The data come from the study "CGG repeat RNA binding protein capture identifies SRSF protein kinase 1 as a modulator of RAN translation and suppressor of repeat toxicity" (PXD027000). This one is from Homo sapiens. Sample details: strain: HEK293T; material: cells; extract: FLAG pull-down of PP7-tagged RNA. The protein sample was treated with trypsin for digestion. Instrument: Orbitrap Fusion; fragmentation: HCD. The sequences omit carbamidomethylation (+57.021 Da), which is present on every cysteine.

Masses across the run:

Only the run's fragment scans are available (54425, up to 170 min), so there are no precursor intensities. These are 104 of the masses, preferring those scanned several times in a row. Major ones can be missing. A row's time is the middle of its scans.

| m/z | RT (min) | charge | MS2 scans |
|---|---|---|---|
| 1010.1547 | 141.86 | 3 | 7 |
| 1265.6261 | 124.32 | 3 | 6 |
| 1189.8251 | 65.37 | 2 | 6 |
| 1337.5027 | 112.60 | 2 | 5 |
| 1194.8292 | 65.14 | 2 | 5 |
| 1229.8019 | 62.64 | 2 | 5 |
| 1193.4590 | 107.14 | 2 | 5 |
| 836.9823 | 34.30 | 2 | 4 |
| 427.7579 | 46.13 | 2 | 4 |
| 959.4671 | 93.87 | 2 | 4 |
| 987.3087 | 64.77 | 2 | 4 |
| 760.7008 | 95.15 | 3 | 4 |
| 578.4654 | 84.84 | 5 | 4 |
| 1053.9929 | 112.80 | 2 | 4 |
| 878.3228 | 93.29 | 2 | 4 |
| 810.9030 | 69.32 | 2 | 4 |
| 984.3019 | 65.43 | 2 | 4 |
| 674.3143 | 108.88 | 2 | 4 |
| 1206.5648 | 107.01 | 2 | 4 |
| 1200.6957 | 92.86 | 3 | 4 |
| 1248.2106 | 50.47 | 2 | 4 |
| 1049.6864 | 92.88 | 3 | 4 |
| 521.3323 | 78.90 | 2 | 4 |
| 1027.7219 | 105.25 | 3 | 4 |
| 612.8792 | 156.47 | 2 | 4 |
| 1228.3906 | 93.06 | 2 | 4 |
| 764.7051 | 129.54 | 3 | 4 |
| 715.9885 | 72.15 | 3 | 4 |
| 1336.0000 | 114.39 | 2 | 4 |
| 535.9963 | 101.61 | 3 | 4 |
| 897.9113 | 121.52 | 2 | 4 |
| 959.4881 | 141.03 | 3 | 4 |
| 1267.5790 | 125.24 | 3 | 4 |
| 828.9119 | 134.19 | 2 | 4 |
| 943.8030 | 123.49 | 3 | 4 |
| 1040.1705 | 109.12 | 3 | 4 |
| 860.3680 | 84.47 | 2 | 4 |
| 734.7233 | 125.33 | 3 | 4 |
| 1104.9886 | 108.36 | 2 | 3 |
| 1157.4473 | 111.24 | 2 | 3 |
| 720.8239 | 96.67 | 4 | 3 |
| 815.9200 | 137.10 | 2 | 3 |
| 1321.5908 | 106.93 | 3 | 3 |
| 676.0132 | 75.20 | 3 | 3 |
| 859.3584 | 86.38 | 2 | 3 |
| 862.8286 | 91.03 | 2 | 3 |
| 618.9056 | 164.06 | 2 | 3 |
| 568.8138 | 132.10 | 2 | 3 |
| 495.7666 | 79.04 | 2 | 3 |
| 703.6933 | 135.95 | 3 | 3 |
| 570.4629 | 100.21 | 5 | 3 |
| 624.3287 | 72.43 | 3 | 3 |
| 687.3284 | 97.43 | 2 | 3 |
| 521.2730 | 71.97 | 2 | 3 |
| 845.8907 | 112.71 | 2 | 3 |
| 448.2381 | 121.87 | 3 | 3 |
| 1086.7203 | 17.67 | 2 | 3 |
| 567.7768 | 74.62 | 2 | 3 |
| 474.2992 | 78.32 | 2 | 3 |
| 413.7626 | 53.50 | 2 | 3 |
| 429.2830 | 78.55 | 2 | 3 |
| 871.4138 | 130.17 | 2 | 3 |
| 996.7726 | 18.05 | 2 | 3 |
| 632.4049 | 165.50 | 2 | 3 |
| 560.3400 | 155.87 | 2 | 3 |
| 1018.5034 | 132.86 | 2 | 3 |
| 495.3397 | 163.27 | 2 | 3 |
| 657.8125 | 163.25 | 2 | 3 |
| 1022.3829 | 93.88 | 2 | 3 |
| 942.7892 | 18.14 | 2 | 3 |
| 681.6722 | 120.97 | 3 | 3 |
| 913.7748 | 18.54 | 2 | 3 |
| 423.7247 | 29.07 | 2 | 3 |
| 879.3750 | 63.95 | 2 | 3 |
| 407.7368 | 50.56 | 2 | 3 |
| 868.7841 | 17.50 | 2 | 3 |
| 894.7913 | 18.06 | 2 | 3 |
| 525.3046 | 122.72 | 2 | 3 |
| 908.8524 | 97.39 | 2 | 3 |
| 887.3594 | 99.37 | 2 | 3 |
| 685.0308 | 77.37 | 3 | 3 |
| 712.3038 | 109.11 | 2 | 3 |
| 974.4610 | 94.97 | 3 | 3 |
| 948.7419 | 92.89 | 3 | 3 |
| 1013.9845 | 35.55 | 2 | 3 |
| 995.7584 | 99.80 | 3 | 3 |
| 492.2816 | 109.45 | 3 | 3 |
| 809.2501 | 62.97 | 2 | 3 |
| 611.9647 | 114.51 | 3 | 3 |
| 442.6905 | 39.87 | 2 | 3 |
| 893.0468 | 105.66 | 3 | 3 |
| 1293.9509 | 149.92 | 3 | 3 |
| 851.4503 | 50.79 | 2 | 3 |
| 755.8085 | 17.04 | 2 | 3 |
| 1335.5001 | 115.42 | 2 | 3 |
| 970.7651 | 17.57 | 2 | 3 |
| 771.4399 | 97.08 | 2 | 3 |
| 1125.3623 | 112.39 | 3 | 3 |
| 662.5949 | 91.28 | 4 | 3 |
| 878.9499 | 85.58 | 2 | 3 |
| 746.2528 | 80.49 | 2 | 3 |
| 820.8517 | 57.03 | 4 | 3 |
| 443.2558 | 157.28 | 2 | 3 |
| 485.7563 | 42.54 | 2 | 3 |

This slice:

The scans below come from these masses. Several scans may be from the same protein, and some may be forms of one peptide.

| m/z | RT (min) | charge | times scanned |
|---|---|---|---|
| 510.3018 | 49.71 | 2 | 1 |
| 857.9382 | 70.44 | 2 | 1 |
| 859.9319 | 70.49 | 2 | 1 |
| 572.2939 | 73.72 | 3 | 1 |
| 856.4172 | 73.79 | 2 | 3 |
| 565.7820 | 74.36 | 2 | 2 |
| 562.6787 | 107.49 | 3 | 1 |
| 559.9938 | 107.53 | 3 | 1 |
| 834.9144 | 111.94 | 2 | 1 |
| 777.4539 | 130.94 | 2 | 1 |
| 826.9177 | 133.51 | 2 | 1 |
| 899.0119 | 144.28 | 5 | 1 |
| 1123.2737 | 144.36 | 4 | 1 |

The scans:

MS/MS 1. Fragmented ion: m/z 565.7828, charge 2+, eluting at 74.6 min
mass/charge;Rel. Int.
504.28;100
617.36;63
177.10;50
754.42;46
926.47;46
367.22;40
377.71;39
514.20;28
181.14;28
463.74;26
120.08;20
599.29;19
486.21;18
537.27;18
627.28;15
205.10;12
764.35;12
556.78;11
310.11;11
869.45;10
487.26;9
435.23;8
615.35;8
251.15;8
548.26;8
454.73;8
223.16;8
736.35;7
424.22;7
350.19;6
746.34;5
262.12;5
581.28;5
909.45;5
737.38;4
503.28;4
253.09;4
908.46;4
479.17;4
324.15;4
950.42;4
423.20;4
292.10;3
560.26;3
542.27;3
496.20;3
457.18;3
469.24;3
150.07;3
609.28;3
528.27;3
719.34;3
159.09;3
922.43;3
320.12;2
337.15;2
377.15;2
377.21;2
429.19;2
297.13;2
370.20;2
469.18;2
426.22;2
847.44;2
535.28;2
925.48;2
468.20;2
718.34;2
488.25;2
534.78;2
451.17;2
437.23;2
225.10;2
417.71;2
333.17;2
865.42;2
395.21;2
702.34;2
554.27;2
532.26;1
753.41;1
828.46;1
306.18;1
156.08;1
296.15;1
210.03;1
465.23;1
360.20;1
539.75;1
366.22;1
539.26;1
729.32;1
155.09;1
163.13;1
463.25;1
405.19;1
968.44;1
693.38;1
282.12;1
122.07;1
Annotation: 181.14 y1+ +R[+6.0201]; 367.22 y2+ +W; 504.28 y3+ +H; 617.36 y4+ +I; 754.42 y5+ +H; 377.71 y5++; 869.45 y6+ +D; 435.23 y6++; 926.47 y7+ +G; 463.74 y7++; 537.27 y8++ +F; 205.10 b2+ +GF; 262.12 b3+ +G; 377.15 b4+ +D; 514.20 b5+ +H; 627.28 b6+ +I; 764.35 b7+ +H; 950.42 b8+ +W; 163.13 y1-H2O+; 350.19 y2-NH3+; 426.22 y6-H2O++; 908.46 y7-H2O+; 909.45 y7-NH3+; 454.73 y7-H2O++; 528.27 y8-H2O++; 496.20 b5-H2O+; 609.28 b6-H2O+; 746.34 b7-H2O+; 177.10 a2+; 486.21 a5+; 599.29 a6+; 736.35 a7+; 922.43 a8+; 556.78 prec-H2O++; 223.16 internal HI-CO; 225.10 internal DH-CO; 251.15 internal HI; 253.09 internal DH; 296.15 internal HW-CO; 310.11 internal GDH; 320.12 internal FGD; 324.15 internal HW; 423.20 internal GDHI; 437.23 internal IHW; 457.18 internal FGDH; 120.08 imm F; 159.09 imm W
Call: GFGDHIHWR[+6.0201]
How sure: 99%
Source protein: Thioredoxin domain-containing protein 12 (TXNDC12, O95881)

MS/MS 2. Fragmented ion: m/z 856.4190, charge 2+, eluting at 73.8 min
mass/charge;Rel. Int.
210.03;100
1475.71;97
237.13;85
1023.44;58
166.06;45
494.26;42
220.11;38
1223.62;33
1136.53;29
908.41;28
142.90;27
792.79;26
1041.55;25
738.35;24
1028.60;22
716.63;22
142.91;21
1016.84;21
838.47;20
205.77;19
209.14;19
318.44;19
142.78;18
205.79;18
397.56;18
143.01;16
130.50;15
Annotation: 494.26 y4+; 908.41 y8+; 1023.44 y9+ +N[+0.9840]; 1136.53 y10+ +I; 1475.71 y13+ +PEI; 738.35 y13++; 237.13 b2+ +VH; 209.14 a2+
Call: VHPEIIN[+0.9840]ENGNPSYK
How sure: 70%
Other contenders: VHPEIINEN[+0.9840]GNPSYK, 15%
Too few site-determining ions to place the modification firmly.
Source protein: Thioredoxin domain-containing protein 12 (TXNDC12, O95881)

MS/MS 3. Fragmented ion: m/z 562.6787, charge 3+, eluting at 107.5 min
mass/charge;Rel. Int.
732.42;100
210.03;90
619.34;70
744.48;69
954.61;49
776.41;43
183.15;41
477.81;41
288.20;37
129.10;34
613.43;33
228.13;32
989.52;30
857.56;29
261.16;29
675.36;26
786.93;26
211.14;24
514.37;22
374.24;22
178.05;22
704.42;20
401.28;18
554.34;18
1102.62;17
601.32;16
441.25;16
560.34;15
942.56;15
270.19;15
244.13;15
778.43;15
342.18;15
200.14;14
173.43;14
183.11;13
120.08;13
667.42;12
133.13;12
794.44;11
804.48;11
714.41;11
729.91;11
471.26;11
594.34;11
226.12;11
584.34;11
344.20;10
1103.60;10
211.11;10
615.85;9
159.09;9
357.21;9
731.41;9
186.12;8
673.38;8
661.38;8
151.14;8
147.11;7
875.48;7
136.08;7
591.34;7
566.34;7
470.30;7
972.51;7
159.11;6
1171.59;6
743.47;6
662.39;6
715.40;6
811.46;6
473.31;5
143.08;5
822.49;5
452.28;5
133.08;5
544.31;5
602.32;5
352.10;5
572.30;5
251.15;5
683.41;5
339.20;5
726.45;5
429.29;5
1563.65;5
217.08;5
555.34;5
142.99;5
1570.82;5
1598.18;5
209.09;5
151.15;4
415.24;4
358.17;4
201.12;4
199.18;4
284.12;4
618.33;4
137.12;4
Annotation: 151.14 y1+ +K[+4.0251]; 288.20 y2+ +H; 401.28 y3+ +I; 514.37 y4+ +I; 613.43 y5+ +V; 744.48 y6+ +M; 857.56 y7+ +L; 954.61 y8+ +P; 477.81 y8++; 619.34 b7+; 732.42 b8+ +L; 415.24 b9++ +P; 942.56 b10+ +L; 133.13 y1-H2O+; 270.19 y2-H2O+; 704.42 y14-NH3++; 544.31 b6-H2O+; 601.32 b7-H2O+; 714.41 b8-H2O+; 715.40 b8-NH3+; 811.46 b9-H2O+; 591.34 a7+; 342.18 internal PLM; 344.20 internal LMV; 441.25 internal PLMV; 554.34 internal PLMVI; 667.42 internal PLMVII
Call: K[+4.0251]EAAASGLPLMVIIHK[+4.0251]
How sure: 99%
Source protein: Thioredoxin domain-containing protein 12 (TXNDC12, O95881)

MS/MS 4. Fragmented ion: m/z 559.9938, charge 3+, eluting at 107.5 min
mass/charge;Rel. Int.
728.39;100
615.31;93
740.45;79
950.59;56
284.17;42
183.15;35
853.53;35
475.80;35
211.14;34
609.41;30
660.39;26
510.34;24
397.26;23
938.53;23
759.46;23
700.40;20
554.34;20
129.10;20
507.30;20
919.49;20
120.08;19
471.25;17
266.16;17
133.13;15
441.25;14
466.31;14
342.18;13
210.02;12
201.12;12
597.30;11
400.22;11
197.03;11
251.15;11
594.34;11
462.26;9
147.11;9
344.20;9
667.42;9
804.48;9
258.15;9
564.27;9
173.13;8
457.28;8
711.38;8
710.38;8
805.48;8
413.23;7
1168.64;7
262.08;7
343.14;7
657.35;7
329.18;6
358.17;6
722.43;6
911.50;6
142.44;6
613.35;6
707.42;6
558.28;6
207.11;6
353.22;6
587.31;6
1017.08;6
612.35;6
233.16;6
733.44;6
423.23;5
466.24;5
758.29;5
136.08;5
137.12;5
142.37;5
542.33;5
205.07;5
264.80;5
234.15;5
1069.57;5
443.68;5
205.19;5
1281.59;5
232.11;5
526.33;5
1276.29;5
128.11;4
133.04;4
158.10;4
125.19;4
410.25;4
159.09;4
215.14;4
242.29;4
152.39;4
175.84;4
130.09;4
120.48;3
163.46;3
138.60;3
Annotation: 147.11 y1+ +K; 284.17 y2+ +H; 397.26 y3+ +I; 510.34 y4+ +I; 609.41 y5+ +V; 740.45 y6+ +M; 853.53 y7+ +L; 950.59 y8+ +P; 475.80 y8++; 258.15 b2+ +KE; 329.18 b3+ +A; 400.22 b4+ +A; 471.25 b5+ +A; 558.28 b6+ +S; 615.31 b7+ +G; 728.39 b8+ +L; 413.23 b9++ +P; 938.53 b10+ +L; 1069.57 b11+ +M; 1168.64 b12+ +V; 129.10 y1-H2O+; 130.09 y1-NH3+; 266.16 y2-H2O+; 597.30 b7-H2O+; 710.38 b8-H2O+; 587.31 a7+; 700.40 a8+; 183.15 internal LP-CO; 211.14 internal LP; 251.15 internal IH; 342.18 internal PLM; 344.20 internal LMV; 441.25 internal PLMV; 457.28 internal LMVI; 554.34 internal PLMVI; 667.42 internal PLMVII
Call: KEAAASGLPLMVIIHK
How sure: 99%
Source protein: Thioredoxin domain-containing protein 12 (TXNDC12, O95881)

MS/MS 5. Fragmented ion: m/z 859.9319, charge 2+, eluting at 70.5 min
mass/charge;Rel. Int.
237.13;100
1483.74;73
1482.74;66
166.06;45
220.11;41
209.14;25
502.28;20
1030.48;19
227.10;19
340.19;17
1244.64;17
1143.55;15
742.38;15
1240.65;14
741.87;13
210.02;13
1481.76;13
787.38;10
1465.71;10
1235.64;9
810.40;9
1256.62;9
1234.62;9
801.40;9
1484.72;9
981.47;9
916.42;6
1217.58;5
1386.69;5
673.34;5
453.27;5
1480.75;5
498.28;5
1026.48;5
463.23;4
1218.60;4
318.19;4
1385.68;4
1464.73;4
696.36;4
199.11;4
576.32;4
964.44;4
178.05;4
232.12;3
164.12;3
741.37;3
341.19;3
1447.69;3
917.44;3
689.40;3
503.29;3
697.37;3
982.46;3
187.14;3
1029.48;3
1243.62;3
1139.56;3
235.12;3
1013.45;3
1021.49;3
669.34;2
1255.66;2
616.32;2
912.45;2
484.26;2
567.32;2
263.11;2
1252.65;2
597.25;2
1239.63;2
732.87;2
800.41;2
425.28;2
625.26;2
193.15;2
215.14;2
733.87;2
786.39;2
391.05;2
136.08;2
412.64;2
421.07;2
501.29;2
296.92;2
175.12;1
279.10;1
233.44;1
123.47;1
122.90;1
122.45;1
Annotation: 318.19 y2+ +YK[+8.0142]; 502.28 y4+ +PS; 616.32 y5+ +N; 673.34 y6+ +G; 787.38 y7+ +N; 916.42 y8+ +E; 1030.48 y9+ +N; 1143.55 y10+ +I; 1256.62 y11+ +I; 1385.68 y12+ +E; 1482.74 y13+ +P; 741.87 y13++; 810.40 y14++ +H; 237.13 b2+ +VH; 463.23 b4+ +PE; 576.32 b5+ +I; 689.40 b6+ +I; 1217.58 b11+; 484.26 y4-H2O+; 1013.45 y9-NH3+; 1239.63 y11-NH3+; 1464.73 y13-H2O+; 1465.71 y13-NH3+; 732.87 y13-H2O++; 801.40 y14-H2O++; 209.14 a2+; 199.11 internal PE-CO; 227.10 internal PE; 235.12 internal HP; 340.19 internal PEI; 453.27 internal PEII; 567.32 internal PEIIN; 696.36 internal PEIINE; 136.08 imm Y; 742.38 y13++ isotope; 1483.74 y13+ isotope
Call: VHPEIINENGNPSYK[+8.0142]
How sure: 99%
Source protein: Thioredoxin domain-containing protein 12 (TXNDC12, O95881)

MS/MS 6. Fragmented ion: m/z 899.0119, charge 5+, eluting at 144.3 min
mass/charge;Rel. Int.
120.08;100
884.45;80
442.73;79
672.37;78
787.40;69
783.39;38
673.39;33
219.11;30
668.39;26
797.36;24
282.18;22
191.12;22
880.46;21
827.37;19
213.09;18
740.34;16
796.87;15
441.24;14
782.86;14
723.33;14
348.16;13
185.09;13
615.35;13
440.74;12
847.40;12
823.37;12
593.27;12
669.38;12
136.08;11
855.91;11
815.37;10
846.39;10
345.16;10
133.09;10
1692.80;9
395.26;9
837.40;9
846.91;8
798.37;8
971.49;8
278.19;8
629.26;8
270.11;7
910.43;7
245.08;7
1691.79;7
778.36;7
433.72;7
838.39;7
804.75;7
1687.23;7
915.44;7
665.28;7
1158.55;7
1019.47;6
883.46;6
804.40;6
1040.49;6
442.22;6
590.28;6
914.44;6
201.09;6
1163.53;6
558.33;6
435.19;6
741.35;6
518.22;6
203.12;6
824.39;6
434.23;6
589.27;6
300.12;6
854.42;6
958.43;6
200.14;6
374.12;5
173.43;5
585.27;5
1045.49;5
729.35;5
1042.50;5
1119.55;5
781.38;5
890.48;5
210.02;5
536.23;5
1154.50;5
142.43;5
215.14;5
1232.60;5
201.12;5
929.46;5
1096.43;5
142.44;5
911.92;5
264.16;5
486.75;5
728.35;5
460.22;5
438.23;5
Annotation: 798.37 y14++; 1692.80 y15+ +P; 846.91 y15++; 219.11 b2+ +FA; 348.16 b3+ +E; 435.19 b4+ +S; 536.23 b5+ +T; 665.28 b6+ +E; 778.36 b7+ +I; 723.33 b13++; 796.87 b14++ +F; 1691.79 b15+ +V; 846.39 b15++; 838.39 y15-NH3++; 518.22 b5-H2O+; 837.40 b15-H2O++; 191.12 a2+; 270.11 internal PDG; 300.12 internal SPD; 374.12 internal EDE; 460.22 internal VM[+15.9949]VN; 120.08 imm F; 136.08 imm Y
Call: FAESTEISELSHNFVM[+15.9949]VNLEDEEEPKDEDFSPDGGYIPR as its M+3 isotope
How sure: 85%
Source protein: Thioredoxin domain-containing protein 12 (TXNDC12, O95881)

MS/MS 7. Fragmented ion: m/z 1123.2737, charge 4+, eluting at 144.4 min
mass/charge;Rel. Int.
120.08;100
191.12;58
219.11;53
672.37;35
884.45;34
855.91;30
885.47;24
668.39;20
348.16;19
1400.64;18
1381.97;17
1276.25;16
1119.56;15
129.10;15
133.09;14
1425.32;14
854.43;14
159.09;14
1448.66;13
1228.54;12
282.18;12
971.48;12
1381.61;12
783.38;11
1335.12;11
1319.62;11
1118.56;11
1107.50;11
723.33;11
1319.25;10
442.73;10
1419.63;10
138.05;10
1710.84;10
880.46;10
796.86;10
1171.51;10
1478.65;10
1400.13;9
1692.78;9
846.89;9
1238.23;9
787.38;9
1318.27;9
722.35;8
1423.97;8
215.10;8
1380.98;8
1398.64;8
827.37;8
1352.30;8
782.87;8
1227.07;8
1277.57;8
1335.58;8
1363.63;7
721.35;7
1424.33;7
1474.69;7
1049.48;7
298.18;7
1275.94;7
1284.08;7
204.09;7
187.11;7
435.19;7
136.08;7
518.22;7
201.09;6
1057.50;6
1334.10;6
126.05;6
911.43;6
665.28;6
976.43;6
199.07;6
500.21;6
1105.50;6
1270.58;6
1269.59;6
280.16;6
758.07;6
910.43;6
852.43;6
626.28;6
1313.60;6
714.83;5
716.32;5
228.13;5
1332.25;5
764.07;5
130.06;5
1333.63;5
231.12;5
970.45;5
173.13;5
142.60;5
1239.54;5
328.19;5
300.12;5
Annotation: 282.18 y2+ +PR[+10.0083]; 672.37 y6+; 884.45 y8+ +PD; 442.73 y8++; 971.48 y9+ +S; 1118.56 y10+ +F; 1710.84 y15+; 855.91 y15++; 1049.48 y18++ +EEE; 1171.51 y20++ +ED; 1400.13 y24++; 1238.23 y32+++; 1275.94 y33+++ +I; 219.11 b2+ +FA; 348.16 b3+ +E; 435.19 b4+ +S; 665.28 b6+ +TE; 723.33 b13++; 796.86 b14++ +F; 1692.78 y15-H2O+; 846.89 y15-H2O++; 911.43 y16-H2O++; 976.43 b9-H2O+; 1313.60 b12-H2O+; 714.83 b13-NH3++; 191.12 a2+; 201.09 internal AE; 228.13 internal NL; 231.12 internal VM; 300.12 internal SPD; 120.08 imm F; 136.08 imm Y; 1119.56 y10+ isotope; 1400.64 y24++ isotope
Call: FAESTEISELSHNFVMVNLEDEEEPK[+8.0142]DEDFSPDGGYIPR[+10.0083]
How sure: 90%
Source protein: Thioredoxin domain-containing protein 12 (TXNDC12, O95881)

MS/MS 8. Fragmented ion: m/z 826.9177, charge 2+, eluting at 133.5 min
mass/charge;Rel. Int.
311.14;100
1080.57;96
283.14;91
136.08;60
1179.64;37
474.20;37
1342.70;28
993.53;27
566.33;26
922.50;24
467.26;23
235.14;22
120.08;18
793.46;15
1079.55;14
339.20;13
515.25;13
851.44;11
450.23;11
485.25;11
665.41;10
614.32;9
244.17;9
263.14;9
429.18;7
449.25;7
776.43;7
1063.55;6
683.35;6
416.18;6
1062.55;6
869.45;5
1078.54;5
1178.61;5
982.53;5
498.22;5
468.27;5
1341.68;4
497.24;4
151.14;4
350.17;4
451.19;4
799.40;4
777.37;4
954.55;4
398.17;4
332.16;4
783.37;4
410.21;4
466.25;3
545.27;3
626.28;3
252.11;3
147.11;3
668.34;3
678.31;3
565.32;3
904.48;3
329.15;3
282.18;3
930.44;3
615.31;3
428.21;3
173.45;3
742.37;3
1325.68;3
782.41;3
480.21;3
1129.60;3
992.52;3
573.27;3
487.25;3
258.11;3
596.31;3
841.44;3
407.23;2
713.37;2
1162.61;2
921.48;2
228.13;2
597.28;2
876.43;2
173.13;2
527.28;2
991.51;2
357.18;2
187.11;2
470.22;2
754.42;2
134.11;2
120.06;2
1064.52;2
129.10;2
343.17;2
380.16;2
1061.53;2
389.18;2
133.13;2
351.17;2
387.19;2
Annotation: 151.14 y1+ +K[+4.0251]; 282.18 y2+ +M; 339.20 y3+ +G; 467.26 y4+ +Q; 566.33 y5+ +V; 793.46 y7+ +QV; 922.50 y8+ +E; 993.53 y9+ +A; 1080.57 y10+ +S; 1179.64 y11+ +V; 1342.70 y12+ +Y; 311.14 b2+ +YF; 474.20 b3+ +Y; 573.27 b4+ +V; 133.13 y1-H2O+; 134.11 y1-NH3+; 449.25 y4-H2O+; 450.23 y4-NH3+; 776.43 y7-NH3+; 904.48 y8-H2O+; 1162.61 y11-NH3+; 1325.68 y12-NH3+; 283.14 a2+; 545.27 a4+; 187.11 internal VS; 228.13 internal QV; 235.14 internal YV-CO; 258.11 internal EQ; 263.14 internal YV; 329.15 internal AEQ; 332.16 internal YVS-H2O; 350.17 internal YVS; 357.18 internal EQV; 387.19 internal VSAE; 410.21 internal FYV; 416.18 internal SAEQ; 428.21 internal AEQV; 497.24 internal FYVS; 120.08 imm F; 136.08 imm Y
Call: YFYVSAEQVVQGMK[+4.0251]
How sure: 99%
Source protein: Thioredoxin domain-containing protein 12 (TXNDC12, O95881)

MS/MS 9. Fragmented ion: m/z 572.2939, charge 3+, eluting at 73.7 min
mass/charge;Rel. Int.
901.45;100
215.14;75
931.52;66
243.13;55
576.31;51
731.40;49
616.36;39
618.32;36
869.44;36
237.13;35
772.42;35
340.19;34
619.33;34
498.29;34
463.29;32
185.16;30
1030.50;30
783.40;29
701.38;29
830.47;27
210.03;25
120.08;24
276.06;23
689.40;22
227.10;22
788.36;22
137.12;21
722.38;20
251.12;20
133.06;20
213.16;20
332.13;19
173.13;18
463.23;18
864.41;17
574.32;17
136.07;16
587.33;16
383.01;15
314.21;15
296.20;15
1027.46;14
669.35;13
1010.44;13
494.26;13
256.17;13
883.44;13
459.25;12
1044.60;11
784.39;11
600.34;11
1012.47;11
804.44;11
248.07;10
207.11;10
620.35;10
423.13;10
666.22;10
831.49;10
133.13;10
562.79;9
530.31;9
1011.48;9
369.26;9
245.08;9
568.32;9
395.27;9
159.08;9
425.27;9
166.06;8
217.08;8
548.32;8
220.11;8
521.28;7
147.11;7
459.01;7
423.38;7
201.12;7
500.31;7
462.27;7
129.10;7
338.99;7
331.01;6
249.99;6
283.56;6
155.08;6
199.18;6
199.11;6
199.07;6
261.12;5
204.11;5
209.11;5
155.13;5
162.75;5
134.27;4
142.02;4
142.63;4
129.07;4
Against scan 5, this peptide measures about 3.99 Da lighter. Recurring here: that scan's b2+, b4+, b5+ and b6+. Shifted by that mass: that scan's y2+ to 314.21, y4+ to 498.29, y6+ to 669.35, y7+ to 783.40.
Annotation: 314.21 y2+ +YK[+4.0251]; 201.12 y3++ +S; 498.29 y4+ +P; 669.35 y6+ +GN; 783.40 y7+ +N; 237.13 b2+ +VH; 463.23 b4+ +PE; 576.31 b5+ +I; 689.40 b6+ +I; 133.13 y1-H2O+; 618.32 y11-NH3++; 548.32 a5+; 136.07 imm Y
Call: VHPEIINENGNPSYK[+4.0251]
How sure: 99%
Source protein: Thioredoxin domain-containing protein 12 (TXNDC12, O95881)

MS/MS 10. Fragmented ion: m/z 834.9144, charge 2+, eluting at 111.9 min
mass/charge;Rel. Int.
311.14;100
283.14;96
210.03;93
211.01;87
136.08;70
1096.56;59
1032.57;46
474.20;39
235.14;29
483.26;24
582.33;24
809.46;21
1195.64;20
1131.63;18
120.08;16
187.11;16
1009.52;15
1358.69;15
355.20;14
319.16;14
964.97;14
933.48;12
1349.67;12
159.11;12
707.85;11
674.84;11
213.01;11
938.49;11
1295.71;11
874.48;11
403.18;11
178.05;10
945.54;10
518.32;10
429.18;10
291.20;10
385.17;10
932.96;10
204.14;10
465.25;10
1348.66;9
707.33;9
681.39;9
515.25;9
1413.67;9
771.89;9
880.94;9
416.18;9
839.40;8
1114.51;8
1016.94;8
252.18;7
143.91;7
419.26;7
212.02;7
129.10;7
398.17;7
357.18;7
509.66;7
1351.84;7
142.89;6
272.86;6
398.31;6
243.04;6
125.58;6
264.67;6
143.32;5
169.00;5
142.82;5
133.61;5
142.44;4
Compared with scan 8, the neutral mass is about 15.99 Da heavier. The peaks in common include scan 8's b2+ and b3+. Moved by the same mass: scan 8's y3+ to 355.20, y4+ to 483.26, y5+ to 582.33, y7+ to 809.46, y8+ to 938.49.
Annotation: 355.20 y3+ +GM[+15.9949]K[+4.0251]; 483.26 y4+ +Q; 582.33 y5+ +V; 681.39 y6+ +V; 809.46 y7+ +Q; 938.49 y8+ +E; 1009.52 y9+ +A; 1096.56 y10+ +S; 1195.64 y11+ +V; 1358.69 y12+ +Y; 311.14 b2+ +YF; 474.20 b3+ +Y; 465.25 y4-H2O+; 518.32 y5-CH4SO+; 945.54 y9-CH4SO+; 1032.57 y10-CH4SO+; 1131.63 y11-CH4SO+; 283.14 a2+; 159.11 internal VS-CO; 187.11 internal VS; 416.18 internal SAEQ; 120.08 imm F; 136.08 imm Y
Call: YFYVSAEQVVQGM[+15.9949]K[+4.0251]
How sure: 99%
Source protein: Thioredoxin domain-containing protein 12 (TXNDC12, O95881)

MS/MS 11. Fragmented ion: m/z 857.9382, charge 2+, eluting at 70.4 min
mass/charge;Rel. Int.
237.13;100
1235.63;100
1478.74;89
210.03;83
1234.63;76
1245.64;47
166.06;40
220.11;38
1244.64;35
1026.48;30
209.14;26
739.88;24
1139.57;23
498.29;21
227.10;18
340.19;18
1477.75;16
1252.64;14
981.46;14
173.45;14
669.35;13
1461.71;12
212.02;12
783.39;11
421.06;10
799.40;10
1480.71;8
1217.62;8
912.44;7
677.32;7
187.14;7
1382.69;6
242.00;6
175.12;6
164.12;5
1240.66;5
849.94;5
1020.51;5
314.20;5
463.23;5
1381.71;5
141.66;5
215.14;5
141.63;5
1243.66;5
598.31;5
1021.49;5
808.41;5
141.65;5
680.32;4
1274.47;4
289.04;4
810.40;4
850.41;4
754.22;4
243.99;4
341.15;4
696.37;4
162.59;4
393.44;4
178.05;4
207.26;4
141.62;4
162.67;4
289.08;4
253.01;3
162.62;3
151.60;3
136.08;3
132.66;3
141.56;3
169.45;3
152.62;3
The same neutral mass as scan 9, at another charge, but 3 min earlier. Shared peaks include that scan's b2+, b4+, y2+, y4+, y6+ and y7+.
Annotation: 314.20 y2+ +YK[+4.0251]; 498.29 y4+ +PS; 669.35 y6+ +GN; 783.39 y7+ +N; 912.44 y8+ +E; 1026.48 y9+ +N; 1139.57 y10+ +I; 1252.64 y11+ +I; 1478.74 y13+ +PE; 739.88 y13++; 808.41 y14++ +H; 237.13 b2+ +VH; 463.23 b4+ +PE; 1234.63 y11-H2O+; 1235.63 y11-NH3+; 1461.71 y13-NH3+; 799.40 y14-H2O++; 209.14 a2+; 227.10 internal PE; 340.19 internal PEI; 136.08 imm Y
Call: VHPEIINENGNPSYK[+4.0251]
How sure: 99%
Source protein: Thioredoxin domain-containing protein 12 (TXNDC12, O95881)

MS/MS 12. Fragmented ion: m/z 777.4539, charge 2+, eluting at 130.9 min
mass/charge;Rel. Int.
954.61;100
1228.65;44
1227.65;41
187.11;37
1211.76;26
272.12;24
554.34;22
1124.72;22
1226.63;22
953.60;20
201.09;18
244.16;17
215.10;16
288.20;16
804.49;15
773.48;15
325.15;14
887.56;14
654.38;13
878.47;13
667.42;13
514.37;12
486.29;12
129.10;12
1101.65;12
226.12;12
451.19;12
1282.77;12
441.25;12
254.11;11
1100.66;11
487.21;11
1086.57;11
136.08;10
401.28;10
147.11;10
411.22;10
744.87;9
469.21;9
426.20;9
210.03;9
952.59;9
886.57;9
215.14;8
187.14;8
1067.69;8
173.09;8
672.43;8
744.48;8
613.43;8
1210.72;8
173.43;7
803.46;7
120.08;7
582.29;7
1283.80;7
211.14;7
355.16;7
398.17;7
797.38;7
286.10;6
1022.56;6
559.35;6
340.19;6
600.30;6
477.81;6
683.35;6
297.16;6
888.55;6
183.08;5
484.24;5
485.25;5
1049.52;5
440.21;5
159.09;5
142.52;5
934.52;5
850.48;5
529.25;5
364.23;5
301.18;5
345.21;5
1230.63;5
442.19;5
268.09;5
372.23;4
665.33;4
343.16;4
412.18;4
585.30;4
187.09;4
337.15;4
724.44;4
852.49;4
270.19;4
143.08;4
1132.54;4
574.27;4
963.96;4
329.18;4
Compared with scan 3, this peptide measures about 132.12 Da lighter. Recurring here: scan 3's y2+, y3+, y4+, y5+, y6+, y8+ and y8++. Moved by the same mass: that scan's b7+ to 487.21 (b6+ here), b8+ to 600.30 (b7+ here).
Annotation: 288.20 y2+ +HK[+4.0251]; 401.28 y3+ +I; 514.37 y4+ +I; 613.43 y5+ +V; 744.48 y6+ +M; 954.61 y8+ +PL; 477.81 y8++; 1067.69 y9+ +L; 1124.72 y10+ +G; 1211.76 y11+ +S; 201.09 b2+ +EA; 272.12 b3+ +A; 343.16 b4+ +A; 487.21 b6+ +SG; 600.30 b7+ +L; 270.19 y2-H2O+; 183.08 b2-H2O+; 254.11 b3-H2O+; 325.15 b4-H2O+; 469.21 b6-H2O+; 582.29 b7-H2O+; 173.09 a2+; 329.18 internal ASGL; 364.23 internal IIH; 441.25 internal PLMV; 554.34 internal PLMVI; 667.42 internal PLMVII
Call: EAAASGLPLMVIIHK[+4.0251]
How sure: 99%
Source protein: Thioredoxin domain-containing protein 12 (TXNDC12, O95881)

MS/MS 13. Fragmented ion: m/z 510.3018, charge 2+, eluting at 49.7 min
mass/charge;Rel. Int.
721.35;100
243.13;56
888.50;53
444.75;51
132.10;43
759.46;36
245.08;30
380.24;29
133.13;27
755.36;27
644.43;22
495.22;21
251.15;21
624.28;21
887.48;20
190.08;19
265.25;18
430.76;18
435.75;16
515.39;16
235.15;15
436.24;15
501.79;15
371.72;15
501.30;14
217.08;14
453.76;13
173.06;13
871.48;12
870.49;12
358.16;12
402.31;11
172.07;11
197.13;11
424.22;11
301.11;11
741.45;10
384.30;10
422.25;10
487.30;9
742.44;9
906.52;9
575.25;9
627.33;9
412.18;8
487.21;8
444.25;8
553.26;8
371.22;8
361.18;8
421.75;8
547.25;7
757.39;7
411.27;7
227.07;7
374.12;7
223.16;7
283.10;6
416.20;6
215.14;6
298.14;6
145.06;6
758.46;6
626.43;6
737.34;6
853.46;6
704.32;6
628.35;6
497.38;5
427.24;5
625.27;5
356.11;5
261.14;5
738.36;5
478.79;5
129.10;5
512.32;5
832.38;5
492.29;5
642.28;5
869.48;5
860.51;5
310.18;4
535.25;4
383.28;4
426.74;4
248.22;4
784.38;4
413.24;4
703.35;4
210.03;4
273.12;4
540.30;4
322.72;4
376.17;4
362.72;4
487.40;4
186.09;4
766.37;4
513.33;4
Annotation: 132.10 y1+ +L; 261.14 y2+ +E; 376.17 y3+ +D; 755.36 y6+ +HLE; 887.48 y7+ +K[+4.0251]; 265.25 b2+ +K[+4.0251]K[+4.0251]; 402.31 b3+ +H; 515.39 b4+ +L; 644.43 b5+ +E; 322.72 b5++; 759.46 b6+ +D; 380.24 b6++; 888.50 b7+ +E; 444.75 b7++; 243.13 y2-H2O+; 358.16 y3-H2O+; 487.21 y4-H2O+; 737.34 y6-H2O+; 248.22 b2-NH3+; 384.30 b3-H2O+; 497.38 b4-H2O+; 626.43 b5-H2O+; 741.45 b6-H2O+; 742.44 b6-NH3+; 371.22 b6-H2O++; 371.72 b6-NH3++; 870.49 b7-H2O+; 871.48 b7-NH3+; 435.75 b7-H2O++; 436.24 b7-NH3++; 487.40 a4+; 860.51 a7+; 501.30 prec-H2O++; 501.79 prec-NH3++; 217.08 internal ED-CO; 223.16 internal HL-CO; 227.07 internal ED-H2O; 245.08 internal ED; 251.15 internal HL; 356.11 internal EDE-H2O; 374.12 internal EDE; 495.22 internal HLED
Call: K[+4.0251]K[+4.0251]HLEDEL
How sure: 99%
Source protein: Thioredoxin domain-containing protein 12 (TXNDC12, O95881)

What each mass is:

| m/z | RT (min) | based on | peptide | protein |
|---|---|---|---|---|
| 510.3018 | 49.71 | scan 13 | K[+4.0251]K[+4.0251]HLEDEL | TXNDC12 |
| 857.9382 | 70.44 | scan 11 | VHPEIINENGNPSYK[+4.0251] | TXNDC12 |
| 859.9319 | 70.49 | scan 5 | VHPEIINENGNPSYK[+8.0142] | TXNDC12 |
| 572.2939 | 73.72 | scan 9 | VHPEIINENGNPSYK[+4.0251] | TXNDC12 |
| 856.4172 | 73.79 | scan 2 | VHPEIIN[+0.9840]ENGNPSYK (site uncertain) | TXNDC12 |
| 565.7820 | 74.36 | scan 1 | GFGDHIHWR[+6.0201] | TXNDC12 |
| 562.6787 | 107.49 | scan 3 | K[+4.0251]EAAASGLPLMVIIHK[+4.0251] | TXNDC12 |
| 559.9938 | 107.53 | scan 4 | KEAAASGLPLMVIIHK | TXNDC12 |
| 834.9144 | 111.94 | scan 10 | YFYVSAEQVVQGM[+15.9949]K[+4.0251] | TXNDC12 |
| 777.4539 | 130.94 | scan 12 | EAAASGLPLMVIIHK[+4.0251] | TXNDC12 |
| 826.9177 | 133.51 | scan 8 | YFYVSAEQVVQGMK[+4.0251] | TXNDC12 |
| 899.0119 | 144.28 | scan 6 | FAESTEISELSHNFVM[+15.9949]VNLEDEEEPKDEDFSPDGGYIPR as its M+3 isotope | TXNDC12 |
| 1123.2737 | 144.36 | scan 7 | FAESTEISELSHNFVMVNLEDEEEPK[+8.0142]DEDFSPDGGYIPR[+10.0083] | TXNDC12 |

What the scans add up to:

- Scans 1, 2, 3, 4, 5, 6, 7, 8, 9, 10, 11, 12 and 13: 7 peptides of Thioredoxin domain-containing protein 12 (TXNDC12, O95881). These scans cover residues 33-41, 48-63, 76-114, 124-152 and 165-172 of its 172 residues.